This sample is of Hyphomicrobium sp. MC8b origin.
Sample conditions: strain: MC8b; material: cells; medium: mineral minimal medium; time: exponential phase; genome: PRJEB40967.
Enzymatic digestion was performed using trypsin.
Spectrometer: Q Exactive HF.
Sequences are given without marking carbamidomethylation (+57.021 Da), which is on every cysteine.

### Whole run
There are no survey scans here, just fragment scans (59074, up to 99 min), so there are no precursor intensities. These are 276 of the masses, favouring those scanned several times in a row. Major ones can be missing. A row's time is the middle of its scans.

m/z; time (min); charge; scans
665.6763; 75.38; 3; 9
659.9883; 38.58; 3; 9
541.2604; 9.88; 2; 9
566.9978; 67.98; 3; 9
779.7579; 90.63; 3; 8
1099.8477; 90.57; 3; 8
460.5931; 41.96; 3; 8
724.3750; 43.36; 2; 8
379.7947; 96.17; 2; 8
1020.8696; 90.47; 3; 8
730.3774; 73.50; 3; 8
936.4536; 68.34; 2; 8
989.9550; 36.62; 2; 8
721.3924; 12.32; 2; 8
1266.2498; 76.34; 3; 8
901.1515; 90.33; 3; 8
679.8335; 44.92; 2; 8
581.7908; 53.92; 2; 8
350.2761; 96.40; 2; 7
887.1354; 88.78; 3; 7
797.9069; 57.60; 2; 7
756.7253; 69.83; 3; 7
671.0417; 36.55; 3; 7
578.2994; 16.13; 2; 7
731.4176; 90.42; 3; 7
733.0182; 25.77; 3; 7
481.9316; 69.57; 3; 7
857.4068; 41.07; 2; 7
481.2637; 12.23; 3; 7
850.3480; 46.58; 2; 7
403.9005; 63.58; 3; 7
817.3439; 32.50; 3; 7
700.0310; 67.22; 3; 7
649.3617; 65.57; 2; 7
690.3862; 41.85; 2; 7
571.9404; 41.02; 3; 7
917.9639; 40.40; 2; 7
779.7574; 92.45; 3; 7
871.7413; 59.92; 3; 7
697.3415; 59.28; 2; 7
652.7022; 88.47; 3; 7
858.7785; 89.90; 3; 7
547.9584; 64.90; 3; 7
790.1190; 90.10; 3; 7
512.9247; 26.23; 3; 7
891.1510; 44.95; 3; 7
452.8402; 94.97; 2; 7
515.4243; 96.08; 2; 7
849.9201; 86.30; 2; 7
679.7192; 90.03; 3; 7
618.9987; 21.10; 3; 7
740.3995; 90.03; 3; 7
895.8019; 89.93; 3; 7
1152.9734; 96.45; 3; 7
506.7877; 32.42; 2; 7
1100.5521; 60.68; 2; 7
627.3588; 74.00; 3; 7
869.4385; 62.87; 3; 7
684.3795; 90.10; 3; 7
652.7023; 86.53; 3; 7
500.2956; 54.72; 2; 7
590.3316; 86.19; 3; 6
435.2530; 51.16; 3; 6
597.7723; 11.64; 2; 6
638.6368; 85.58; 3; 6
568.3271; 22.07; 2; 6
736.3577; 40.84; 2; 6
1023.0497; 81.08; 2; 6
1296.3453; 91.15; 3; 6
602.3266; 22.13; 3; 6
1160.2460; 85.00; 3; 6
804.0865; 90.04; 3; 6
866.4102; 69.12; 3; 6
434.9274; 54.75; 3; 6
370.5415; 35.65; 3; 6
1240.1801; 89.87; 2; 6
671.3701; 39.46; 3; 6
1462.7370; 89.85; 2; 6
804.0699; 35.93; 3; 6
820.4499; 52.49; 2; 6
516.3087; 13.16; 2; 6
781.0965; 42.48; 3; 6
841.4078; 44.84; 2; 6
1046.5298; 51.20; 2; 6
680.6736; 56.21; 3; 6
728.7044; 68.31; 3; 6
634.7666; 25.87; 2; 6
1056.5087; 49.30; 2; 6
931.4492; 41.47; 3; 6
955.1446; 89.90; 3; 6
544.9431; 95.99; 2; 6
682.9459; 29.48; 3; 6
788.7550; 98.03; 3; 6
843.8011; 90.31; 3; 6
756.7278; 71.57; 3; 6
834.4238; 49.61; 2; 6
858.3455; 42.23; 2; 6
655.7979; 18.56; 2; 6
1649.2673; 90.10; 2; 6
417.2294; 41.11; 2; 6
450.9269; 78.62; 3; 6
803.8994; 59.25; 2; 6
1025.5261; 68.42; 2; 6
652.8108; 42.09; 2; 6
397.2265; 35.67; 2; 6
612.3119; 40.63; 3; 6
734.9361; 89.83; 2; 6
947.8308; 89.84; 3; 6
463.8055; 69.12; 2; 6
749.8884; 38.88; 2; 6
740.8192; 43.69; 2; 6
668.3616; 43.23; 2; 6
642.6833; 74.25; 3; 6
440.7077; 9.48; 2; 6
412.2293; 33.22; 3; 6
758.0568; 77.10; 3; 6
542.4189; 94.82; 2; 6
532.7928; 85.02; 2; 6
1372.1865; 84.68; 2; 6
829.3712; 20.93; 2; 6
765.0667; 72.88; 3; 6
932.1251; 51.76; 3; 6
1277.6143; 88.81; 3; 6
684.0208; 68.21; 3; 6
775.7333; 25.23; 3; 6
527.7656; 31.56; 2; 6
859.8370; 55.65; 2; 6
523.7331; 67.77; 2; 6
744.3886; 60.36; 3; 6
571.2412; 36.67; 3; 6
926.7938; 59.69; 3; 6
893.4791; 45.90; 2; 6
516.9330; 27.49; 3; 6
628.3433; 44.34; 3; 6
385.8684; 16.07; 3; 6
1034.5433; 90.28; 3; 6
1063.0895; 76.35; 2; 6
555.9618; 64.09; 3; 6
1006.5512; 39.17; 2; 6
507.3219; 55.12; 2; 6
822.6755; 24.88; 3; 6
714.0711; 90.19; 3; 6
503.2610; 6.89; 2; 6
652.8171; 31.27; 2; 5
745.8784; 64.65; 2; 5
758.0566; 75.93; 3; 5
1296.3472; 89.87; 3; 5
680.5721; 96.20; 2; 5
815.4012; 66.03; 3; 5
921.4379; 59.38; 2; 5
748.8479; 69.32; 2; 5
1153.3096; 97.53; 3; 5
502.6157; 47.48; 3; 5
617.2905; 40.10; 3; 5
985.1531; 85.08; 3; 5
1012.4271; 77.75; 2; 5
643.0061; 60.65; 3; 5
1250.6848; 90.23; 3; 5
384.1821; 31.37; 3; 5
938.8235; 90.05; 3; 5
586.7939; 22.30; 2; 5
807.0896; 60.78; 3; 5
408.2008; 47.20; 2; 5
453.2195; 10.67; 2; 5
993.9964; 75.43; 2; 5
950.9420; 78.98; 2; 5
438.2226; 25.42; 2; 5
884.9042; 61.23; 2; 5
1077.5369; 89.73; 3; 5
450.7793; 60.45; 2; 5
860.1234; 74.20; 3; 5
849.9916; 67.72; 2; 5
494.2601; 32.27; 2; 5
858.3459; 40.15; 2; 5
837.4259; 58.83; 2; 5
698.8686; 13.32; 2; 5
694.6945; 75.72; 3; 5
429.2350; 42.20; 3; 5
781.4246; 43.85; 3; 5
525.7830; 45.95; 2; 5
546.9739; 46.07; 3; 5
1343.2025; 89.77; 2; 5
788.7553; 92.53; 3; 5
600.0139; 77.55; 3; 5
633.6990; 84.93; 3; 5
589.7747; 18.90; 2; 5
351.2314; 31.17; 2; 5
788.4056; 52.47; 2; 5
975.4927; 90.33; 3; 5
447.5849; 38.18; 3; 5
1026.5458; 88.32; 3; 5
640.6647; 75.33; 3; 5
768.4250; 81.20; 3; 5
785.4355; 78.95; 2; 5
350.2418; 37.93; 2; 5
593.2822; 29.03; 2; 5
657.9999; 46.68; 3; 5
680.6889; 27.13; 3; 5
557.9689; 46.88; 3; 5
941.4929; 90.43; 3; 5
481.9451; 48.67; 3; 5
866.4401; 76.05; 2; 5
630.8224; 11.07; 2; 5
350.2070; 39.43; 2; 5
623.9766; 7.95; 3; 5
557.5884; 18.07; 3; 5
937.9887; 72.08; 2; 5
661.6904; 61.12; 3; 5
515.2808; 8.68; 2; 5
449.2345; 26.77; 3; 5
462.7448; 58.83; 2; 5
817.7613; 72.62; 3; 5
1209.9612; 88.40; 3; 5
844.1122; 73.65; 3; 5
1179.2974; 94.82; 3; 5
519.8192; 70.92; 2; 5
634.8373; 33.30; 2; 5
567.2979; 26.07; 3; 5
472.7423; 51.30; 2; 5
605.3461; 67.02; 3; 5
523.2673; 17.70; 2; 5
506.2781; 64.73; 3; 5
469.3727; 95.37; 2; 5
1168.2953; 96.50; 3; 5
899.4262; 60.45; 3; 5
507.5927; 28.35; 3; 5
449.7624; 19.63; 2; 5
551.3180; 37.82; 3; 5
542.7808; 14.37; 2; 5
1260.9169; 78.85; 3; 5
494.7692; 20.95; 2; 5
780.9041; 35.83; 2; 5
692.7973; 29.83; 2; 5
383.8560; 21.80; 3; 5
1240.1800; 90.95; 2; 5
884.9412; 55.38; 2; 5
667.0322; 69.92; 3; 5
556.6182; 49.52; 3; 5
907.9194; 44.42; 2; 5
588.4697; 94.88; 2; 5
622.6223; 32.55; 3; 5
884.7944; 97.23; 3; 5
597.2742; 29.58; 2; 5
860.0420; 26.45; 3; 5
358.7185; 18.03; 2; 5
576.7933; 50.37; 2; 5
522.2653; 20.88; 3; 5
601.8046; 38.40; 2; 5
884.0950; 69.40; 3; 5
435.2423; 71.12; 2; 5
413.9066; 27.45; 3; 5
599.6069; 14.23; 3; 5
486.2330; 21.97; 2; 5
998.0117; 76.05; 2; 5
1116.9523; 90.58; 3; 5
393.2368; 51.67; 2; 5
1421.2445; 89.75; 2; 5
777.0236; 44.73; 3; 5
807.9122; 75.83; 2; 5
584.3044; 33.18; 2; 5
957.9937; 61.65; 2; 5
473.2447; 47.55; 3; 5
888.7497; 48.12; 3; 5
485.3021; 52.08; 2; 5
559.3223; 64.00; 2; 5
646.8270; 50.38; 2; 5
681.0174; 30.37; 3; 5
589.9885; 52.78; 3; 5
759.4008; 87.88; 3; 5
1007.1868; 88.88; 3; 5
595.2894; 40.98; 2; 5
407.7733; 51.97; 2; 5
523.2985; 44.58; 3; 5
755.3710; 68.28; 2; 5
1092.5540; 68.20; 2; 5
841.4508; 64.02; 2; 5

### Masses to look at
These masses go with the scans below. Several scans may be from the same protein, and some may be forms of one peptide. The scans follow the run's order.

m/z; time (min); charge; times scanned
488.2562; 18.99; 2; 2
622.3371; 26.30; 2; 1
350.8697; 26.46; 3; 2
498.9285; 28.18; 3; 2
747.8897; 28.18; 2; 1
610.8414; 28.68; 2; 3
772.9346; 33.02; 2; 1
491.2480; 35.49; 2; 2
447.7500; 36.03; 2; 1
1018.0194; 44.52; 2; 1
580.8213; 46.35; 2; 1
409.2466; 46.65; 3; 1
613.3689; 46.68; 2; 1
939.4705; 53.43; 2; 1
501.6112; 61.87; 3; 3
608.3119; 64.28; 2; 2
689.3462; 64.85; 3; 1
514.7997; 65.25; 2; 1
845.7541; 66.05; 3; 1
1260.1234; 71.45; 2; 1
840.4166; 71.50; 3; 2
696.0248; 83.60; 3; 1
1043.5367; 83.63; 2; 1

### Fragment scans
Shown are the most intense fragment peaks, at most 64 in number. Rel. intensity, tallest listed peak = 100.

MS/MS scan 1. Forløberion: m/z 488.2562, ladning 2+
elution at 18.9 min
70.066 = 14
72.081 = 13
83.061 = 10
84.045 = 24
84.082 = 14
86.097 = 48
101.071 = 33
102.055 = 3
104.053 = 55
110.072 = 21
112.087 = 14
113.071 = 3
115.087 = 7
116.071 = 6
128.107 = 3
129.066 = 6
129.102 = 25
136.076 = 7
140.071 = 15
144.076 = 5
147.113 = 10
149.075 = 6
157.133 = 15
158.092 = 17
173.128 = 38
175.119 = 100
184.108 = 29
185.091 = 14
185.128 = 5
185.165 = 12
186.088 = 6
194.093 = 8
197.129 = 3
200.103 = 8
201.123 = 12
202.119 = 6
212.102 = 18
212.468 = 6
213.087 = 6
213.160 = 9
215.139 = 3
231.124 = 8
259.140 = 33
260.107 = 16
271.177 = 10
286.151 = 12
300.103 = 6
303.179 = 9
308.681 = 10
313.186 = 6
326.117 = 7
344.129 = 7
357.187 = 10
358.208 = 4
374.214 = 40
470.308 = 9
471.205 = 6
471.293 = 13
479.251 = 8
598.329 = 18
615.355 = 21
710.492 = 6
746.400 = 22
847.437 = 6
Identified fragments: 175.119: y1 +R, 303.179: y2 +Q, 374.214: y3 +A, 615.355: y5 +QI, 746.400: y6 +M, 847.437: y7 +T, 158.092: y1-NH3, 286.151: y2-NH3, 357.187: y3-NH3, 598.329: y5-NH3, 212.102: b2-H2O, 213.087: b2-NH3, 344.129: b3-NH3, 471.205: b4-H2O, 101.071: a1, 202.119: a2, 479.251: precursor-H2O²⁺, 157.133: int(IA-CO), 185.128: int(IA), 200.103: int(AQ), 260.107: int(MQ), 313.186: int(QIA), 84.045: Q-NH3 immonium, 86.097: L/I immonium, 104.053: M immonium, 112.087: R-NH3 immonium
Sequence: QTMQIAQR
Confidence in the match: 0.99
Next best: none found

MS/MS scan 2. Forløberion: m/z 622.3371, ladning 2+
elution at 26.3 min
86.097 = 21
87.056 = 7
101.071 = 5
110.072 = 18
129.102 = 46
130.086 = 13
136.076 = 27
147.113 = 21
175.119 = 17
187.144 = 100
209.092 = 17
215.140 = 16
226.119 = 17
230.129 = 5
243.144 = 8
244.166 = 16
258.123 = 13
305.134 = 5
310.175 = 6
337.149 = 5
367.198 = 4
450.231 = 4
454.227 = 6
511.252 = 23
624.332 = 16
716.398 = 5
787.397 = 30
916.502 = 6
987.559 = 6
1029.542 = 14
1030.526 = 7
Identified fragments: 147.113: y1 +K, 310.175: y2 +Y, 367.198: y3 +G, 454.227: y4 +S, 511.252: y5 +G, 624.332: y6 +L, 787.397: y7 +Y, 1029.542: y9 +NK, 215.140: b2 +TI, 129.102: y1-H2O, 130.086: y1-NH3, 716.398: b6-NH3, 916.502: b9-H2O, 187.144: a2, 243.144: int(NK), 86.097: L/I immonium, 87.056: N immonium, 136.076: Y immonium
Sequence: TINKYLGSGYK
Confidence in the match: 0.99
Next best: none found

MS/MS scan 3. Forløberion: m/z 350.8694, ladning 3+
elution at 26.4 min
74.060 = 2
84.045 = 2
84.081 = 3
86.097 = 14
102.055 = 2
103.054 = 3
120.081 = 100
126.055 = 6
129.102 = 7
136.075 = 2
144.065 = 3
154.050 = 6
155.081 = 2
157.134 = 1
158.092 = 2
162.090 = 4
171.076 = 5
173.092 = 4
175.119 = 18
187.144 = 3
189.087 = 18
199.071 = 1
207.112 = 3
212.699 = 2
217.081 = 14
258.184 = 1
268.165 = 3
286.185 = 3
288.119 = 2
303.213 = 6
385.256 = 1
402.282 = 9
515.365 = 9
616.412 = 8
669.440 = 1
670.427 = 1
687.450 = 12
Identified fragments: 175.119: y1 +R, 303.213: y2 +K, 402.282: y3 +V, 515.365: y4 +L, 258.184: y4²⁺, 616.412: y5 +T, 687.450: y6 +A, 158.092: y1-NH3, 286.185: y2-NH3, 385.256: y3-NH3, 669.440: y6-H2O, 670.427: y6-NH3, 207.112: a2, 155.081: int(AT-H2O), 173.092: int(AT), 189.087: int(SE-CO), 199.071: int(SE-H2O), 217.081: int(SE), 288.119: int(SEA), 74.060: T immonium, 84.045: E-H2O immonium, 84.081: K-NH3 immonium, 86.097: L/I immonium, 102.055: E immonium, 120.081: F immonium
Sequence: FSEATLVKR
Confidence in the match: 0.99
Next best: none found

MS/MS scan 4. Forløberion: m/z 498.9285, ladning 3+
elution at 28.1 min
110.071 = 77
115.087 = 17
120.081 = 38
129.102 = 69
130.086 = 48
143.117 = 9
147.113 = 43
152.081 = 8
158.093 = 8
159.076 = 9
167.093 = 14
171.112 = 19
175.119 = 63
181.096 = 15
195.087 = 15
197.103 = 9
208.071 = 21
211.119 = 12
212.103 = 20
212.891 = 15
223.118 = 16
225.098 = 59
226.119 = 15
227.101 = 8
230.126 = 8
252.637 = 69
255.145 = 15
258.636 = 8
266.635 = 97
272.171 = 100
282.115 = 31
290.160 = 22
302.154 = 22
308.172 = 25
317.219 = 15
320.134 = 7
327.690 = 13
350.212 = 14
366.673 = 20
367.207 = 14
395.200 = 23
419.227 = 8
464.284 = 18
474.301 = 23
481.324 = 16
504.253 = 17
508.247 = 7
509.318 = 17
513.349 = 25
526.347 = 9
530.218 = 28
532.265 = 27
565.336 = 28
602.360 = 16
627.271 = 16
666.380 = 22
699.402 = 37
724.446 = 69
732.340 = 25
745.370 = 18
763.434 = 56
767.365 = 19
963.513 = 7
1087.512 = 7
Identified fragments: 147.113: y1 +K, 317.219: y3 +GL, 464.284: y4 +F, 565.336: y5 +T, 666.380: y6 +T, 763.434: y7 +P, 963.513: y9 +AE, 225.098: b2 +SH, 282.115: b3 +G, 395.200: b4 +I, 532.265: b5 +H, 266.635: b5²⁺, 302.154: b6²⁺ +A, 732.340: b7 +E, 366.673: b7²⁺, 129.102: y1-H2O, 130.086: y1-NH3, 197.103: a2, 367.207: a4, 143.117: int(GI-CO), 167.093: int(HG-CO), 171.112: int(GI), 195.087: int(HG), 227.101: int(EP), 308.172: int(HGI), 419.227: int(TFGL), 110.071: H immonium, 120.081: F immonium
Sequence: SHGIHAEPTTFGLK
Confidence in the match: 0.99
Next best: none found

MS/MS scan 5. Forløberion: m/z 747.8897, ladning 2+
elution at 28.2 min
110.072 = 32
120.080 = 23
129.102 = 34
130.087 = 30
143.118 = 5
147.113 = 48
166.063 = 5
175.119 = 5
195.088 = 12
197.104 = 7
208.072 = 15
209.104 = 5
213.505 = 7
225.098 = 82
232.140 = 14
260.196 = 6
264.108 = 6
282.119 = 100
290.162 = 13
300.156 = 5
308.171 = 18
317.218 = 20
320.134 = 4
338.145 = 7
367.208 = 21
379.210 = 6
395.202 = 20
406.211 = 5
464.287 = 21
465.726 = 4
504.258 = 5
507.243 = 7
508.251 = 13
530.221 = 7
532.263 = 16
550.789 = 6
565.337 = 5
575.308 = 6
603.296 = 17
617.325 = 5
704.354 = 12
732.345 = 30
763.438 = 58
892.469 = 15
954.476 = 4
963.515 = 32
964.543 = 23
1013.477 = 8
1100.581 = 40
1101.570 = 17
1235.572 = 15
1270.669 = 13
Same neutral mass as scan 4, at another charge and at about the same time. Recurring here: scan 4's b5, b7, y1, y3, y4, y5, y7 and y9.
Identified fragments: 147.113: y1 +K, 260.196: y2 +L, 317.218: y3 +G, 464.287: y4 +F, 565.337: y5 +T, 763.438: y7 +PT, 892.469: y8 +E, 963.515: y9 +A, 1100.581: y10 +H, 550.789: y10²⁺, 1270.669: y12 +GI, 225.098: b2 +SH, 282.119: b3 +G, 395.202: b4 +I, 532.263: b5 +H, 603.296: b6 +A, 732.345: b7 +E, 465.726: b9²⁺ +PT, 1235.572: b12 +TFG, 129.102: y1-H2O, 130.087: y1-NH3, 264.108: b3-H2O, 1013.477: b10-H2O, 507.243: b10-H2O²⁺, 197.104: a2, 367.208: a4, 575.308: a6, 195.088: int(HG), 209.104: int(HA), 300.156: int(PTT), 308.171: int(HGI), 320.134: int(HAE-H2O), 338.145: int(HAE), 379.210: int(GIHA), 617.325: int(PTTFGL), 110.072: H immonium, 120.080: F immonium
Sequence: SHGIHAEPTTFGLK
Confidence in the match: 0.99
Next best: none found

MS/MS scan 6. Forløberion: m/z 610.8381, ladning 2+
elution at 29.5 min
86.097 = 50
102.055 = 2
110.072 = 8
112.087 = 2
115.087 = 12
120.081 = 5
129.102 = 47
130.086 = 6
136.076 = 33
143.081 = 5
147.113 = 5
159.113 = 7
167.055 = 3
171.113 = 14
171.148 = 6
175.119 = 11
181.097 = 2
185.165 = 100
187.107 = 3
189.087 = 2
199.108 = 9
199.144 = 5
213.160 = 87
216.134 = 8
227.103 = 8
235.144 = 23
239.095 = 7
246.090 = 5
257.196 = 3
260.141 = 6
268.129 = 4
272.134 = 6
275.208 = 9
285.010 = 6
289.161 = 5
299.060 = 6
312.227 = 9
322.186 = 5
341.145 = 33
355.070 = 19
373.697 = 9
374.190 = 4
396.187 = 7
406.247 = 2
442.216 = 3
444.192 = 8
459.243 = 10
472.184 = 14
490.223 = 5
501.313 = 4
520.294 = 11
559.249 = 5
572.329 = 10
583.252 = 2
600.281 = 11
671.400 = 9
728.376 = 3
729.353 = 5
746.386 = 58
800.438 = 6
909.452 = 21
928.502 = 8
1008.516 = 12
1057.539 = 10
Identified fragments: 147.113: y1 +K, 275.208: y2 +K, 406.247: y3 +M, 520.294: y4 +N, 746.386: y6 +PE, 373.697: y6²⁺, 909.452: y7 +Y, 1008.516: y8 +V, 213.160: b2 +LV, 312.227: b3 +V, 129.102: y1-H2O, 130.086: y1-NH3, 257.196: y2-H2O, 728.376: y6-H2O, 729.353: y6-NH3, 1057.539: b9-NH3, 185.165: a2, 171.148: int(VV-CO), 199.108: int(PE-CO), 199.144: int(VV), 227.103: int(PE), 246.090: int(NM), 260.141: int(MK), 341.145: int(PEN), 472.184: int(PENM), 600.281: int(PENMK), 86.097: L/I immonium, 102.055: E immonium, 136.076: Y immonium
Sequence: LVVYPENMKK
Confidence in the match: 0.99
Next best: none found

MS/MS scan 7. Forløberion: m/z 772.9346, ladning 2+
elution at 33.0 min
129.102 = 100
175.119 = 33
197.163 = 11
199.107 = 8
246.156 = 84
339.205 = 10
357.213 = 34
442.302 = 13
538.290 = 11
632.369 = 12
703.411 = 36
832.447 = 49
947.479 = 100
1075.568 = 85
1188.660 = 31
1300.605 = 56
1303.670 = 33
Identified fragments: 175.119: y1 +R, 632.369: y6, 703.411: y7 +A, 832.447: y8 +E, 947.479: y9 +D, 1075.568: y10 +K, 538.290: y10²⁺, 1188.660: y11 +I, 1303.670: y12 +D, 357.213: b3 +KLD, 339.205: b3-H2O
Sequence: KLDIKDEATATAIR
Confidence in the match: 0.99
Next best: none found

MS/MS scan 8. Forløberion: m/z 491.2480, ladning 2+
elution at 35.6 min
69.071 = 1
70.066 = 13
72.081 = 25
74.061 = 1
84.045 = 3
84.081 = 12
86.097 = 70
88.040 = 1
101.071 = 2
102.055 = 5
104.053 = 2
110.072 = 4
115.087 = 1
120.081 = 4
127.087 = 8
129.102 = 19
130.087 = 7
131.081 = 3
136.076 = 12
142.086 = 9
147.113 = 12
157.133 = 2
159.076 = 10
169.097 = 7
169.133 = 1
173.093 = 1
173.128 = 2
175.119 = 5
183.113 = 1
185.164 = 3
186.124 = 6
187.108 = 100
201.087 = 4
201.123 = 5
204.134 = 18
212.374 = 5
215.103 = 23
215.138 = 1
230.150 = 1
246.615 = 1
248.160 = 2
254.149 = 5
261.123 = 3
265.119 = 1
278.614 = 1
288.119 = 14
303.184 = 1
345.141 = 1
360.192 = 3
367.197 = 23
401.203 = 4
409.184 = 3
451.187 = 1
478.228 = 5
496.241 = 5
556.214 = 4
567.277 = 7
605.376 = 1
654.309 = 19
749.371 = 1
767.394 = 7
Identified fragments: 147.113: y1 +K, 204.134: y2 +G, 367.197: y3 +Y, 496.241: y4 +E, 567.277: y5 +A, 654.309: y6 +S, 767.394: y7 +I, 215.103: b2 +DV, 129.102: y1-H2O, 130.087: y1-NH3, 186.124: y2-H2O, 478.228: y4-H2O, 88.040: a1, 187.108: a2, 131.081: int(SA-CO), 159.076: int(SA), 173.093: int(AE-CO), 173.128: int(IS-CO), 183.113: int(IS-H2O), 201.087: int(AE), 201.123: int(IS), 288.119: int(SAE), 401.203: int(ISAE), 72.081: V immonium, 84.045: E-H2O immonium, 84.081: K-NH3 immonium, 86.097: L/I immonium, 102.055: E immonium, 136.076: Y immonium
Sequence: DVISAEYGK
Confidence in the match: 0.99
Next best: none found

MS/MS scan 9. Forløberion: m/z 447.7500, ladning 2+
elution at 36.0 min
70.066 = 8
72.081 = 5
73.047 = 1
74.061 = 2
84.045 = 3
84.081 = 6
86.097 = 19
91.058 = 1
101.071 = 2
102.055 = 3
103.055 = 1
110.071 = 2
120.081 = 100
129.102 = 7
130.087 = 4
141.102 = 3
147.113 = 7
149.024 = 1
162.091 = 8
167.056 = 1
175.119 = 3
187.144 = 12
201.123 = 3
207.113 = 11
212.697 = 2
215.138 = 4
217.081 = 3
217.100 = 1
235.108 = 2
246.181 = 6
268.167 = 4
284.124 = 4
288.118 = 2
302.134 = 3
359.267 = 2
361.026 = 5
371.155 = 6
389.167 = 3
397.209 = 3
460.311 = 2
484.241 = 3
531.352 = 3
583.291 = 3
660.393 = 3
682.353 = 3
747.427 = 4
Against scan 3, the neutral mass is about 156.10 Da lighter. Shifted by that mass: that scan's y2 to 147.113 (y1 here), y3 to 246.181 (y2 here), y4 to 359.267 (y3 here), y5 to 460.311 (y4 here), y6 to 531.352 (y5 here).
Identified fragments: 147.113: y1 +K, 246.181: y2 +V, 359.267: y3 +L, 460.311: y4 +T, 531.352: y5 +A, 660.393: y6 +E, 747.427: y7 +S, 235.108: b2 +FS, 129.102: y1-H2O, 130.087: y1-NH3, 217.100: b2-H2O, 207.113: a2, 187.144: int(TL-CO), 215.138: int(TL), 217.081: int(SE), 284.124: int(EAT-H2O), 288.118: int(SEA), 302.134: int(EAT), 389.167: int(SEAT), 72.081: V immonium, 74.061: T immonium, 84.045: E-H2O immonium, 84.081: K-NH3 immonium, 86.097: L/I immonium, 102.055: E immonium, 120.081: F immonium
Sequence: FSEATLVK
Confidence in the match: 0.99
Next best: none found

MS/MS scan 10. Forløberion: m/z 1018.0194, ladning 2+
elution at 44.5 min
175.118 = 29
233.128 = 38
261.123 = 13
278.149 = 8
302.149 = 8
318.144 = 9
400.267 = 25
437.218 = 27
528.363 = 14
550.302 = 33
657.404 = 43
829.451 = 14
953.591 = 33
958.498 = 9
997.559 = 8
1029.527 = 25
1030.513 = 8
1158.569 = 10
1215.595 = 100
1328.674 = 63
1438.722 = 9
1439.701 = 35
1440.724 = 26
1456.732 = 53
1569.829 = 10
Identified fragments: 175.118: y1 +R, 400.267: y3 +PK, 528.363: y4 +K, 657.404: y5 +E, 829.451: y7 +GD, 958.498: y8 +E, 1029.527: y9 +A, 1158.569: y10 +E, 1215.595: y11 +G, 1328.674: y12 +L, 1456.732: y13 +Q, 1569.829: y14 +L, 302.149: b3 +FGP, 1438.722: y13-H2O, 1439.701: y13-NH3, 233.128: int(PY-CO), 261.123: int(PY), 318.144: int(GPY)
Sequence: FGPYLQLGEAEGDEKPKR selected as M+1
Confidence in the match: 0.99
Next best: none found

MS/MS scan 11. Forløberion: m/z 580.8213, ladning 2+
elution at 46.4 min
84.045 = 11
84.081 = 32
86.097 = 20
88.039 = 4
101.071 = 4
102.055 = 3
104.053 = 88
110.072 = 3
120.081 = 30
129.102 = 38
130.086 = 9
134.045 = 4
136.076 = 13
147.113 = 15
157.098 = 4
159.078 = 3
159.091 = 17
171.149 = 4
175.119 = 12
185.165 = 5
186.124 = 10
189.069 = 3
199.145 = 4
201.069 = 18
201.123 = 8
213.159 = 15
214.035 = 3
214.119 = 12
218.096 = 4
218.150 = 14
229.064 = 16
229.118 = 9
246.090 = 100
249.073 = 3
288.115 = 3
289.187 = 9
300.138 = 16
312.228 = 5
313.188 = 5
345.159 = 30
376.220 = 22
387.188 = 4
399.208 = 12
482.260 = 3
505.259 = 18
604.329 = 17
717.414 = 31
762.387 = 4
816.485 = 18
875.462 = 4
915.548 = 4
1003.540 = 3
Identified fragments: 147.113: y1 +K, 218.150: y2 +A, 289.187: y3 +A, 376.220: y4 +S, 505.259: y5 +E, 604.329: y6 +V, 717.414: y7 +I, 816.485: y8 +V, 915.548: y9 +V, 246.090: b2 +MN, 345.159: b3 +V, 129.102: y1-H2O, 130.086: y1-NH3, 201.123: y2-NH3, 229.064: b2-NH3, 218.096: a2, 159.078: int(SA), 171.149: int(VV-CO), 185.165: int(VI-CO), 186.124: int(NV-CO), 199.145: int(VV), 213.159: int(VI), 214.119: int(NV), 229.118: int(VE), 312.228: int(VVI), 313.188: int(NVV), 387.188: int(VESA), 84.045: E-H2O immonium, 84.081: K-NH3 immonium, 86.097: L/I immonium, 102.055: E immonium, 104.053: M immonium
Sequence: MNVVIVESAAK
Confidence in the match: 0.99
Next best: none found

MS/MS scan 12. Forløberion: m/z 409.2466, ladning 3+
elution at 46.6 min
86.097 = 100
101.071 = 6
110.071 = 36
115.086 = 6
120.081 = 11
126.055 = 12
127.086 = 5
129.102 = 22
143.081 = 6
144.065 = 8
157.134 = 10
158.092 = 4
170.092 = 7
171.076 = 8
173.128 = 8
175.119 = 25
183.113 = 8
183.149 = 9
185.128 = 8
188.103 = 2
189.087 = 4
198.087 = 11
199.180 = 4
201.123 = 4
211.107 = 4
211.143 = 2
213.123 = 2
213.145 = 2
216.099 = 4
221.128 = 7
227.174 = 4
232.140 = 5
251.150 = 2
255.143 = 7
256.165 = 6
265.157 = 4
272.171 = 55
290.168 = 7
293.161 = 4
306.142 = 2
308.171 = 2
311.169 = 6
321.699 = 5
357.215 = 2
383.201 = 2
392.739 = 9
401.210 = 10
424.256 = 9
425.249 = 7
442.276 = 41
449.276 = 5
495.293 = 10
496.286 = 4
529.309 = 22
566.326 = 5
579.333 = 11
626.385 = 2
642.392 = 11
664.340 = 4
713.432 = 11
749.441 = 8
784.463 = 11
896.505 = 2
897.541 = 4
Identified fragments: 175.119: y1 +R, 272.171: y2 +P, 401.210: y3 +E, 529.309: y4 +K, 265.157: y4²⁺, 642.392: y5 +L, 321.699: y5²⁺, 713.432: y6 +A, 357.215: y6²⁺, 784.463: y7 +A, 392.739: y7²⁺, 897.541: y8 +L, 449.276: y8²⁺, 216.099: b2 +QS, 158.092: y1-NH3, 255.143: y2-NH3, 383.201: y3-H2O, 198.087: b2-H2O, 311.169: b3-H2O, 424.256: b4-H2O, 495.293: b5-H2O, 566.326: b6-H2O, 101.071: a1, 188.103: a2, 115.086: int(AA-CO), 143.081: int(AA), 157.134: int(LA-CO), 173.128: int(SI-CO), 183.113: int(SI-H2O), 185.128: int(LA), 199.180: int(IL-CO), 201.123: int(SI), 227.174: int(IL), 256.165: int(LAA), 86.097: L/I immonium
Sequence: QSILAALKEPR
Confidence in the match: 0.99
Next best: none found

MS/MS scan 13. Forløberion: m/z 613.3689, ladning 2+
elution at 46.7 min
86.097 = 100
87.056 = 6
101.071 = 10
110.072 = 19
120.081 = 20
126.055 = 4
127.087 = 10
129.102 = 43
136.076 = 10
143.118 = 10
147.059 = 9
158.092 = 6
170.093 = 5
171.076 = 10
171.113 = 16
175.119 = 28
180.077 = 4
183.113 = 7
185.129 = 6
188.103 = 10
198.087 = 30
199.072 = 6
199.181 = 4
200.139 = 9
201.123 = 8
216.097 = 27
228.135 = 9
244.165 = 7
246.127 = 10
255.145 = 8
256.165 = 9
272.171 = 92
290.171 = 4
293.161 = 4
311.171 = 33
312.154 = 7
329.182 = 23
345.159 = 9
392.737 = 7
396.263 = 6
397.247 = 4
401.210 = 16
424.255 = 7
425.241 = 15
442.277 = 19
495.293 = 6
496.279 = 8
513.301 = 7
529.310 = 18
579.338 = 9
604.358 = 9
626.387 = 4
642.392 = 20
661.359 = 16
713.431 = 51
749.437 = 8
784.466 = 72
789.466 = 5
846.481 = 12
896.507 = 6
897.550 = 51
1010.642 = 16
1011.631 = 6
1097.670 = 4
The same neutral mass as scan 12, in a different charge state and at about the same time. Recurring here: scan 12's y2, y3, y4, y5, y6, y7, y7²⁺ and y8.
Identified fragments: 175.119: y1 +R, 272.171: y2 +P, 401.210: y3 +E, 529.310: y4 +K, 642.392: y5 +L, 713.431: y6 +A, 784.466: y7 +A, 392.737: y7²⁺, 897.550: y8 +L, 1010.642: y9 +I, 1097.670: y10 +S, 216.097: b2 +QS, 329.182: b3 +I, 513.301: b5 +LA, 158.092: y1-NH3, 255.145: y2-NH3, 198.087: b2-H2O, 199.072: b2-NH3, 311.171: b3-H2O, 312.154: b3-NH3, 424.255: b4-H2O, 425.241: b4-NH3, 495.293: b5-H2O, 496.279: b5-NH3, 101.071: a1, 188.103: a2, 604.358: precursor-H2O²⁺, 183.113: int(SI-H2O), 185.129: int(LA), 201.123: int(SI), 256.165: int(LAA), 86.097: L/I immonium
Sequence: QSILAALKEPR
Confidence in the match: 0.99
Next best: none found

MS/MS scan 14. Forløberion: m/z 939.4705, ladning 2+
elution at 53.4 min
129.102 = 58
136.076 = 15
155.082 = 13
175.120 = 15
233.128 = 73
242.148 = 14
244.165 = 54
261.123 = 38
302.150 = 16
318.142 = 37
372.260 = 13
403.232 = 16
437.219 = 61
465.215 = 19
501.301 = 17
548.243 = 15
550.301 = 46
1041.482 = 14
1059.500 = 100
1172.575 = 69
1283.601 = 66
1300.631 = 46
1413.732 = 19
Identified fragments: 244.165: y2 +PK, 372.260: y3 +K, 501.301: y4 +E, 437.219: y8²⁺, 1059.500: y10 +GE, 1172.575: y11 +L, 1300.631: y12 +Q, 1413.732: y13 +L, 302.150: b3 +FGP, 465.215: b4 +Y, 129.102: y1-H2O, 1041.482: y10-H2O, 1283.601: y12-NH3, 155.082: int(GP), 233.128: int(PY-CO), 242.148: int(LQ), 261.123: int(PY), 318.142: int(GPY), 136.076: Y immonium
Sequence: FGPYLQLGEAEGDEKPK
Confidence in the match: 0.99
Next best: none found

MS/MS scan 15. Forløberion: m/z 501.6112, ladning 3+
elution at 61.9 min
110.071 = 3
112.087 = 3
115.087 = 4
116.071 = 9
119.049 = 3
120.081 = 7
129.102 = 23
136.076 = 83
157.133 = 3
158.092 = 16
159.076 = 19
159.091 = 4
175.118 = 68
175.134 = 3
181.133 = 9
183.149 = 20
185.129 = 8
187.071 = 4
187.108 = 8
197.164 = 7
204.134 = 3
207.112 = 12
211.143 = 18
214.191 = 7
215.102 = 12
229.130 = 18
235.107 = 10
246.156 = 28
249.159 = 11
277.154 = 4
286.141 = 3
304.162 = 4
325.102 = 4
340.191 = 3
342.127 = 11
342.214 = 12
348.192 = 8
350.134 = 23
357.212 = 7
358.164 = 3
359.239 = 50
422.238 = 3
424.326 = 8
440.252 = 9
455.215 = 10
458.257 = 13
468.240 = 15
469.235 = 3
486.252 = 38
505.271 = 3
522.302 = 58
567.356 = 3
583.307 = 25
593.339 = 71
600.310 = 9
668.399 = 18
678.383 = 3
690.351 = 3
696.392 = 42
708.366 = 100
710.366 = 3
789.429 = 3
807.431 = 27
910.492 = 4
Identified fragments: 175.118: y1 +R, 246.156: y2 +A, 359.239: y3 +L, 522.302: y4 +Y, 593.339: y5 +A, 708.366: y6 +D, 807.431: y7 +V, 357.212: b3 +KID, 486.252: b4 +E, 583.307: b5 +P, 696.392: b6 +L, 910.492: b8 +VD, 158.092: y1-NH3, 229.130: y2-NH3, 342.214: y3-NH3, 505.271: y4-NH3, 690.351: y6-H2O, 789.429: y7-H2O, 468.240: b4-H2O, 678.383: b6-H2O, 214.191: a2, 458.257: a4, 668.399: a6, 157.133: int(LA-CO), 159.076: int(DA-CO), 183.149: int(PL-CO), 185.129: int(LA), 187.071: int(DA), 187.108: int(VD-CO), 207.112: int(AY-CO), 211.143: int(PL), 215.102: int(VD), 235.107: int(AY), 249.159: int(YL-CO), 277.154: int(YL), 286.141: int(VDA), 342.127: int(DEP), 348.192: int(AYL), 350.134: int(DAY), 455.215: int(IDEP), 112.087: R-NH3 immonium, 136.076: Y immonium
Sequence: KIDEPLVDAYLAR
Confidence in the match: 0.99
Next best: none found

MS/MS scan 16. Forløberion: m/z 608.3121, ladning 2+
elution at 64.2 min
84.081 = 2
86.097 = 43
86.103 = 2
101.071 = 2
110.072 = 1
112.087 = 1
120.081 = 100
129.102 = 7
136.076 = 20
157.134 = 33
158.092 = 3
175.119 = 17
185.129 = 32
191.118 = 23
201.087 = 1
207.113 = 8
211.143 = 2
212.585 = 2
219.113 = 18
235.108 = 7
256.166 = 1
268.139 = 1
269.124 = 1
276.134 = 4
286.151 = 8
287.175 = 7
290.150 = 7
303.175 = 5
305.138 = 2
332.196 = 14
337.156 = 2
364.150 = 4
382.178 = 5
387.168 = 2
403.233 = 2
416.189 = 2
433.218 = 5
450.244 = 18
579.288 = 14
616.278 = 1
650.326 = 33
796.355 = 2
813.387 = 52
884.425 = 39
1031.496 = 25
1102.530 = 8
Identified fragments: 175.119: y1 +R, 303.175: y2 +Q, 450.244: y3 +F, 579.288: y4 +E, 650.326: y5 +A, 813.387: y6 +Y, 884.425: y7 +A, 1031.496: y8 +F, 1102.530: y9 +A, 185.129: b2 +LA, 332.196: b3 +F, 403.233: b4 +A, 158.092: y1-NH3, 286.151: y2-NH3, 433.218: y3-NH3, 796.355: y6-NH3, 157.134: a2, 191.118: int(AF-CO), 201.087: int(AE), 207.113: int(AY-CO), 219.113: int(AF), 235.108: int(AY), 276.134: int(FQ), 290.150: int(AFA), 364.150: int(YAE), 382.178: int(FAY), 86.097: L/I immonium, 101.071: Q immonium, 112.087: R-NH3 immonium, 120.081: F immonium, 136.076: Y immonium
Sequence: LAFAYAEFQR
Confidence in the match: 0.99
Next best: none found

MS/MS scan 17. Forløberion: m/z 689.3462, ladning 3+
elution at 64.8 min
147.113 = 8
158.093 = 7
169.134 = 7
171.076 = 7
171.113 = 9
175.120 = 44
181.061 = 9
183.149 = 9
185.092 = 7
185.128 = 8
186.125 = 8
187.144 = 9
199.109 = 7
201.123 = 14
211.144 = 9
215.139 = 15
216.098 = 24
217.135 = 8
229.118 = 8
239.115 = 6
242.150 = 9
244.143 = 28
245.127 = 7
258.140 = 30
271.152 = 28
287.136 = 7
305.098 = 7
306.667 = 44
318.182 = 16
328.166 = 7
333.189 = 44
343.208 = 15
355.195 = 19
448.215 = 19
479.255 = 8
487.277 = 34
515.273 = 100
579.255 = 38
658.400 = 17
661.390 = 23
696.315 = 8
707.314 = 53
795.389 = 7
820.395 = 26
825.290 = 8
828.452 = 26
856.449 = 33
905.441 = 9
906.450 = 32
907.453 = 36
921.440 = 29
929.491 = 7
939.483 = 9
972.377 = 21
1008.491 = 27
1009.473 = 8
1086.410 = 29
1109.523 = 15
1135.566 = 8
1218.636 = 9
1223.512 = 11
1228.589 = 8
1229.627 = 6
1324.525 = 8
Identified fragments: 175.120: y1 +R, 333.189: y3 +AS, 448.215: y4 +D, 579.255: y5 +M, 707.314: y6 +Q, 820.395: y7 +L, 921.440: y8 +T, 1008.491: y9 +S, 1109.523: y10 +T, 271.152: b2 +RN, 515.273: b4 +PF, 258.140: b4²⁺, 306.667: b5²⁺ +P, 355.195: b6²⁺ +P, 856.449: b7 +F, 479.255: b8²⁺ +T, 158.093: y1-NH3, 244.143: y2-H2O, 245.127: y2-NH3, 216.098: y4-NH3²⁺, 939.483: b8-H2O, 487.277: a4, 828.452: a7, 187.144: int(TL-CO), 215.139: int(TL), 242.150: int(LQ)
Sequence: RNPFPPFTTSTLQMDASR
Confidence in the match: 0.90
Next best: none found

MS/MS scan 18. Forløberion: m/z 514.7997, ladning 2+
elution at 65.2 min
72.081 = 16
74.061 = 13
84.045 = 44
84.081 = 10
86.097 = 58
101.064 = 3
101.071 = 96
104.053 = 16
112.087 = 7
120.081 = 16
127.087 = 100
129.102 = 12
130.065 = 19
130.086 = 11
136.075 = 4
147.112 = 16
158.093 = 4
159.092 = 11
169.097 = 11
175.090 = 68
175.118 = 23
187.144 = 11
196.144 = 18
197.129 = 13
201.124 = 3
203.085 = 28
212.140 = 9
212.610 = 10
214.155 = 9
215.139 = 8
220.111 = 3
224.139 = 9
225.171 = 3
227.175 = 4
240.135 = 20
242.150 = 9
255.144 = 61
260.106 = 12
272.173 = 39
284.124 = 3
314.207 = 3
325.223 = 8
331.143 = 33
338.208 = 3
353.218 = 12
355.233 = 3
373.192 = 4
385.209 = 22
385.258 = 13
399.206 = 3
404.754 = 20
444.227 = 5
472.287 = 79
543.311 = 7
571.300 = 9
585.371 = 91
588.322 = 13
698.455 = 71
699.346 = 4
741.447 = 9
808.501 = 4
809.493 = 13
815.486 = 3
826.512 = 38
Identified fragments: 175.118: y1 +R, 272.173: y2 +P, 385.258: y3 +L, 472.287: y4 +S, 585.371: y5 +L, 698.455: y6 +L, 826.512: y7 +Q, 203.085: b2 +AM, 331.143: b3 +Q, 444.227: b4 +L, 158.093: y1-NH3, 255.144: y2-NH3, 808.501: y7-H2O, 809.493: y7-NH3, 404.754: y7-H2O²⁺, 175.090: a2, 201.124: int(LS), 214.155: int(QL-CO), 227.175: int(LL), 242.150: int(QL), 260.106: int(MQ), 314.207: int(LLS), 355.233: int(QLL), 373.192: int(MQL), 84.045: Q-NH3 immonium, 86.097: L/I immonium, 101.071: Q immonium, 104.053: M immonium, 112.087: R-NH3 immonium
Sequence: AMQLLSLPR
Confidence in the match: 0.99
Next best: none found

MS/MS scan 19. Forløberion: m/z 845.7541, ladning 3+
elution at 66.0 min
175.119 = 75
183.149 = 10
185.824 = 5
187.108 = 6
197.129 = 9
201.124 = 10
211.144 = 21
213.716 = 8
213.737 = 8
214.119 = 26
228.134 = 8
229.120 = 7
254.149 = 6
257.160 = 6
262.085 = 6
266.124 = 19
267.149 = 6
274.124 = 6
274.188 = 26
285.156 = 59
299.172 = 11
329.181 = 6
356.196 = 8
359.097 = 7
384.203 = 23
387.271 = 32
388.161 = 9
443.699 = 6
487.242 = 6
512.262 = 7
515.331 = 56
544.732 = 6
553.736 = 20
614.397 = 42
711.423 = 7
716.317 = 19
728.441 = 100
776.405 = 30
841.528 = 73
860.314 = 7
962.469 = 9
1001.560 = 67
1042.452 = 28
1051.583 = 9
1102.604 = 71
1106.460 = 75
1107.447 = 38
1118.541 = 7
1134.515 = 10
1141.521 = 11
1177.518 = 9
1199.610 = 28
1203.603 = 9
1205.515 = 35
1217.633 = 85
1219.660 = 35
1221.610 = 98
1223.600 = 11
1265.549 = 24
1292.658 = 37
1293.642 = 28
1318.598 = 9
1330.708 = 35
Identified fragments: 175.119: y1 +R, 274.188: y2 +V, 387.271: y3 +L, 515.331: y4 +Q, 614.397: y5 +V, 728.441: y6 +N, 841.528: y7 +L, 1001.560: y8 +C, 1102.604: y9 +T, 1217.633: y10 +D, 1330.708: y11 +L, 384.203: b3 +FVH, 512.262: b4 +Q, 716.317: b6 +GM(+15.99), 1106.460: b10, 553.736: b10²⁺, 1205.515: b11 +V, 1318.598: b12 +L, 257.160: y2-NH3, 711.423: y6-NH3, 1199.610: y10-H2O, 443.699: b8-H2O²⁺, 1042.452: b10-CH4SO, 544.732: b10-H2O²⁺, 1141.521: b11-CH4SO, 201.124: int(LD-CO), 214.119: int(NV), 228.134: int(LN), 229.120: int(LD), 262.085: int(TC), 266.124: int(HQ), 274.124: int(CL)
Sequence: FVHQGM(+15.99)TSSDVLDTCLNVQLVR
Confidence in the match: 0.90
Next best: none found

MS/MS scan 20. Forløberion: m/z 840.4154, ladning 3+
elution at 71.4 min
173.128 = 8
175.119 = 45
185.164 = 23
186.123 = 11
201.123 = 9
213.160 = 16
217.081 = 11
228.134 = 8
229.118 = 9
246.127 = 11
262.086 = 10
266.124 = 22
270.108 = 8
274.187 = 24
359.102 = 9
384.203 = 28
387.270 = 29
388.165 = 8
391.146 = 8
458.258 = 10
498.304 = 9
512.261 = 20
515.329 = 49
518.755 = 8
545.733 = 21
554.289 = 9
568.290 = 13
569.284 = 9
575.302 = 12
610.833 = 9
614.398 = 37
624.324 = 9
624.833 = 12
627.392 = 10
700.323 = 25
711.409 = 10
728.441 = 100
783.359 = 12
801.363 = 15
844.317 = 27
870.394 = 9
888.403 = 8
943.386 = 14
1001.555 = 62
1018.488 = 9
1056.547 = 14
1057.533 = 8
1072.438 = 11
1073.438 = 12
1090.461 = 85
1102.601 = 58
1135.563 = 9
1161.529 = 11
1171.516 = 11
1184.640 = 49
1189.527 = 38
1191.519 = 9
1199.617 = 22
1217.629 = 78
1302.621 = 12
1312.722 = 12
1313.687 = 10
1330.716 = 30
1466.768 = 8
Relative to scan 19, this peptide measures about 16.02 Da lighter. Shared peaks include that scan's y3, y4, y5, y6, y8, y9, y10 and y11. Moved by the same mass, divided by the ion's charge: that scan's b10 to 1090.461, b10²⁺ to 545.733.
Identified fragments: 175.119: y1 +R, 274.187: y2 +V, 387.270: y3 +L, 515.329: y4 +Q, 614.398: y5 +V, 728.441: y6 +N, 1001.555: y8 +CL, 1102.601: y9 +T, 1217.629: y10 +D, 1330.716: y11 +L, 384.203: b3 +FVH, 512.261: b4 +Q, 569.284: b5 +G, 700.323: b6 +M, 801.363: b7 +T, 888.403: b8 +S, 1090.461: b10 +SD, 545.733: b10²⁺, 1189.527: b11 +V, 1302.621: b12 +L, 498.304: y4-NH3, 711.409: y6-NH3, 1199.617: y10-H2O, 1313.687: y11-NH3, 783.359: b7-H2O, 870.394: b8-H2O, 1073.438: b10-NH3, 1171.516: b11-H2O, 1161.529: a11, 185.164: int(VL-CO), 201.123: int(LD-CO), 213.160: int(VL), 217.081: int(DT), 228.134: int(LN), 229.118: int(LD), 262.086: int(TC), 266.124: int(HQ), 388.165: int(CLN), 391.146: int(TSSD)
Sequence: FVHQGMTSSDVLDTCLNVQLVR
Confidence in the match: 0.99
Next best: none found

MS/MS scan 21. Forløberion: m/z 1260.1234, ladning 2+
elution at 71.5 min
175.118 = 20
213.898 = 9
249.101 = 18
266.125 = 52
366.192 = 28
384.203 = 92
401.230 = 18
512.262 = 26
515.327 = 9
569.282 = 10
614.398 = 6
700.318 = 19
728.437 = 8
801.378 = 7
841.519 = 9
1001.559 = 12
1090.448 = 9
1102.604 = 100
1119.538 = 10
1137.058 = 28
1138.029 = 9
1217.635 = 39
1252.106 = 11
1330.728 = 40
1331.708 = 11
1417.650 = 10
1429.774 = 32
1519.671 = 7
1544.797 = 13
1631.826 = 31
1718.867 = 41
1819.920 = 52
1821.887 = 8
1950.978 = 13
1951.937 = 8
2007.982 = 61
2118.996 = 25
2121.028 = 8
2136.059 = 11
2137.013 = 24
Same neutral mass as scan 20, in a different charge state and at about the same time. Recurring here: that scan's y1, y4, y5, y6, y8, y9, y10 and y11.
Identified fragments: 175.118: y1 +R, 515.327: y4 +QLV, 614.398: y5 +V, 728.437: y6 +N, 841.519: y7 +L, 1001.559: y8 +C, 1102.604: y9 +T, 1217.635: y10 +D, 1330.728: y11 +L, 1429.774: y12 +V, 1544.797: y13 +D, 1631.826: y14 +S, 1718.867: y15 +S, 1819.920: y16 +T, 1950.978: y17 +M, 2007.982: y18 +G, 2136.059: y19 +Q, 1137.058: y20²⁺ +H, 384.203: b3 +FVH, 512.262: b4 +Q, 569.282: b5 +G, 700.318: b6 +M, 801.378: b7 +T, 1090.448: b10 +SSD, 1417.650: b13 +VLD, 2118.996: y19-NH3, 366.192: b3-H2O, 266.125: int(HQ)
Sequence: FVHQGMTSSDVLDTCLNVQLVR
Confidence in the match: 0.99
Next best: none found

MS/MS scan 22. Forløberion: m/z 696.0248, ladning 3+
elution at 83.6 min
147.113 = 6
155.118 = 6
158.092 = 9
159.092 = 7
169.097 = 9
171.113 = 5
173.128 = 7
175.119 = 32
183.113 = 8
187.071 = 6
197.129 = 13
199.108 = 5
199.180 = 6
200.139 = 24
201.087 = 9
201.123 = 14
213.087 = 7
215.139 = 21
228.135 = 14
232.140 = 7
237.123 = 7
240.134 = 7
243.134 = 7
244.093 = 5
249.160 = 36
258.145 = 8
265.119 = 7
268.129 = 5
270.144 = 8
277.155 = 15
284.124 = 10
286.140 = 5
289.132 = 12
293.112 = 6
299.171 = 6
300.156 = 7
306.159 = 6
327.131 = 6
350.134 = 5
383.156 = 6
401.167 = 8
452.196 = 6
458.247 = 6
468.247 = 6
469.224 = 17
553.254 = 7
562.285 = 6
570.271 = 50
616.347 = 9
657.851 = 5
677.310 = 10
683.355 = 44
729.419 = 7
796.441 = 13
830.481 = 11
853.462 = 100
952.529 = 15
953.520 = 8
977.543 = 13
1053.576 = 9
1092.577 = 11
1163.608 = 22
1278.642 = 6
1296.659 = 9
Identified fragments: 175.119: y1 +R, 306.159: y2 +M, 469.224: y3 +Y, 570.271: y4 +T, 683.355: y5 +I, 796.441: y6 +L, 853.462: y7 +G, 952.529: y8 +V, 1053.576: y9 +T, 1296.659: y12 +GGE, 277.155: b2 +LY, 562.285: b5 +EGV, 677.310: b6 +D, 158.092: y1-NH3, 289.132: y2-NH3, 452.196: y3-NH3, 1278.642: y12-H2O, 249.160: a2, 171.113: int(IG), 173.128: int(TV-CO), 183.113: int(TV-H2O), 187.071: int(EG), 197.129: int(IT-H2O), 201.123: int(TV), 215.139: int(IT), 228.135: int(IGG), 237.123: int(TY-CO), 240.134: int(TVG-H2O), 244.093: int(GGE), 258.145: int(TVG), 265.119: int(TY), 268.129: int(EGV-H2O), 286.140: int(EGV), 293.112: int(YE), 350.134: int(YEG), 401.167: int(EGVD)
Sequence: LYEGVDIGGETVGLITYMR
Confidence in the match: 0.99
Next best: none found

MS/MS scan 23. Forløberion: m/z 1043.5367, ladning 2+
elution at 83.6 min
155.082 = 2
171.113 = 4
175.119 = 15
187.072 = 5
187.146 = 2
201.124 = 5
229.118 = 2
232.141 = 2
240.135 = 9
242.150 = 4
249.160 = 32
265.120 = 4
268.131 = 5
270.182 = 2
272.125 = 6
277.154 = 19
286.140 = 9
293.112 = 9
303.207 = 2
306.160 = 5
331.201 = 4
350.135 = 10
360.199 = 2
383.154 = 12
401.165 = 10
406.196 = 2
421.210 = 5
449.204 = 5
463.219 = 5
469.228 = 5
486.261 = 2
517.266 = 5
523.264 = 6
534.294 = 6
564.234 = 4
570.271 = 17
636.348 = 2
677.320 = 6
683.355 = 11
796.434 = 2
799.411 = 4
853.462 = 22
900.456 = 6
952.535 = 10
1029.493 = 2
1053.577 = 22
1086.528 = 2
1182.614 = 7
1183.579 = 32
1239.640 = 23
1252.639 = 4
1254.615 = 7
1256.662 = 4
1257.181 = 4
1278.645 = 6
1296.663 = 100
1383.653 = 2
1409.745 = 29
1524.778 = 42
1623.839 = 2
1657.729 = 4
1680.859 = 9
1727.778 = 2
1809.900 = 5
Same neutral mass as scan 22, at another charge and at about the same time. Recurring here: that scan's y3, y4, y5, y6, y7, y8, y9 and y12.
Identified fragments: 175.119: y1 +R, 306.160: y2 +M, 469.228: y3 +Y, 570.271: y4 +T, 683.355: y5 +I, 796.434: y6 +L, 853.462: y7 +G, 952.535: y8 +V, 1053.577: y9 +T, 1182.614: y10 +E, 1239.640: y11 +G, 1296.663: y12 +G, 1409.745: y13 +I, 1524.778: y14 +D, 1623.839: y15 +V, 1680.859: y16 +G, 1809.900: y17 +E, 277.154: b2 +LY, 406.196: b3 +E, 463.219: b4 +G, 677.320: b6 +VD, 1278.645: y12-H2O, 249.160: a2, 171.113: int(IG), 187.072: int(EG), 201.124: int(TV), 229.118: int(DI), 265.120: int(TY), 268.131: int(EGV-H2O), 270.182: int(VGL), 272.125: int(GVD), 286.140: int(EGV), 293.112: int(YE), 350.135: int(YEG), 401.165: int(EGVD), 449.204: int(YEGV)
Sequence: LYEGVDIGGETVGLITYMR
Confidence in the match: 0.90
Next best: none found

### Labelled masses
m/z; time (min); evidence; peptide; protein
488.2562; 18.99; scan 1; QTMQIAQR; topA
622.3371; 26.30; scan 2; TINKYLGSGYK; topA
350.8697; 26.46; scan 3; FSEATLVKR; topA
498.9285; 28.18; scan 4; SHGIHAEPTTFGLK; Adenylosuccinate lyase (N0BE12)
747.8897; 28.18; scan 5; SHGIHAEPTTFGLK; Adenylosuccinate lyase (N0BE12)
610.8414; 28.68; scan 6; LVVYPENMKK; Adenylosuccinate lyase (N0BE12)
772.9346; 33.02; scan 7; KLDIKDEATATAIR; topA
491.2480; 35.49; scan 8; DVISAEYGK; a variant or close relative of topA
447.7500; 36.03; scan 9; FSEATLVK; topA
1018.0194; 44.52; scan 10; FGPYLQLGEAEGDEKPKR selected as M+1; a variant or close relative of topA
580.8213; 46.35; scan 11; MNVVIVESAAK; topA
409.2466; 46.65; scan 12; QSILAALKEPR; topA
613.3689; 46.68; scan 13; QSILAALKEPR; topA
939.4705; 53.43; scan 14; FGPYLQLGEAEGDEKPK; a variant or close relative of topA
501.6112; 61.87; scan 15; KIDEPLVDAYLAR; topA
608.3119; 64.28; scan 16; LAFAYAEFQR; Adenylosuccinate lyase (N0BE12)
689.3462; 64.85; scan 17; RNPFPPFTTSTLQMDASR; topA
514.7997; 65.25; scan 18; AMQLLSLPR; a variant or close relative of topA
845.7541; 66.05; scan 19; FVHQGM(+15.99)TSSDVLDTCLNVQLVR; Adenylosuccinate lyase (N0BE12)
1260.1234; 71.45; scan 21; FVHQGMTSSDVLDTCLNVQLVR; Adenylosuccinate lyase (N0BE12)
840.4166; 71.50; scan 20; FVHQGMTSSDVLDTCLNVQLVR; Adenylosuccinate lyase (N0BE12)
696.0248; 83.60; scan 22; LYEGVDIGGETVGLITYMR; topA
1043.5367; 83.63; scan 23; LYEGVDIGGETVGLITYMR; topA

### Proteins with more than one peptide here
- Scans 1, 2, 3, 7, 8, 9, 10, 11, 12, 13, 14, 15, 17, 18, 22 and 23: 14 peptides of DNA topoisomerase 1 (topA, A0A1I7N176, Hyphomicrobium facile) or of its close relatives.
- Scans 4, 5, 6, 16, 19, 20 and 21: 4 peptides of Adenylosuccinate lyase (HYPDE_33463, N0BE12, Hyphomicrobium denitrificans). These scans cover residues 90-111, 143-166 and 337-346 of its 435 residues.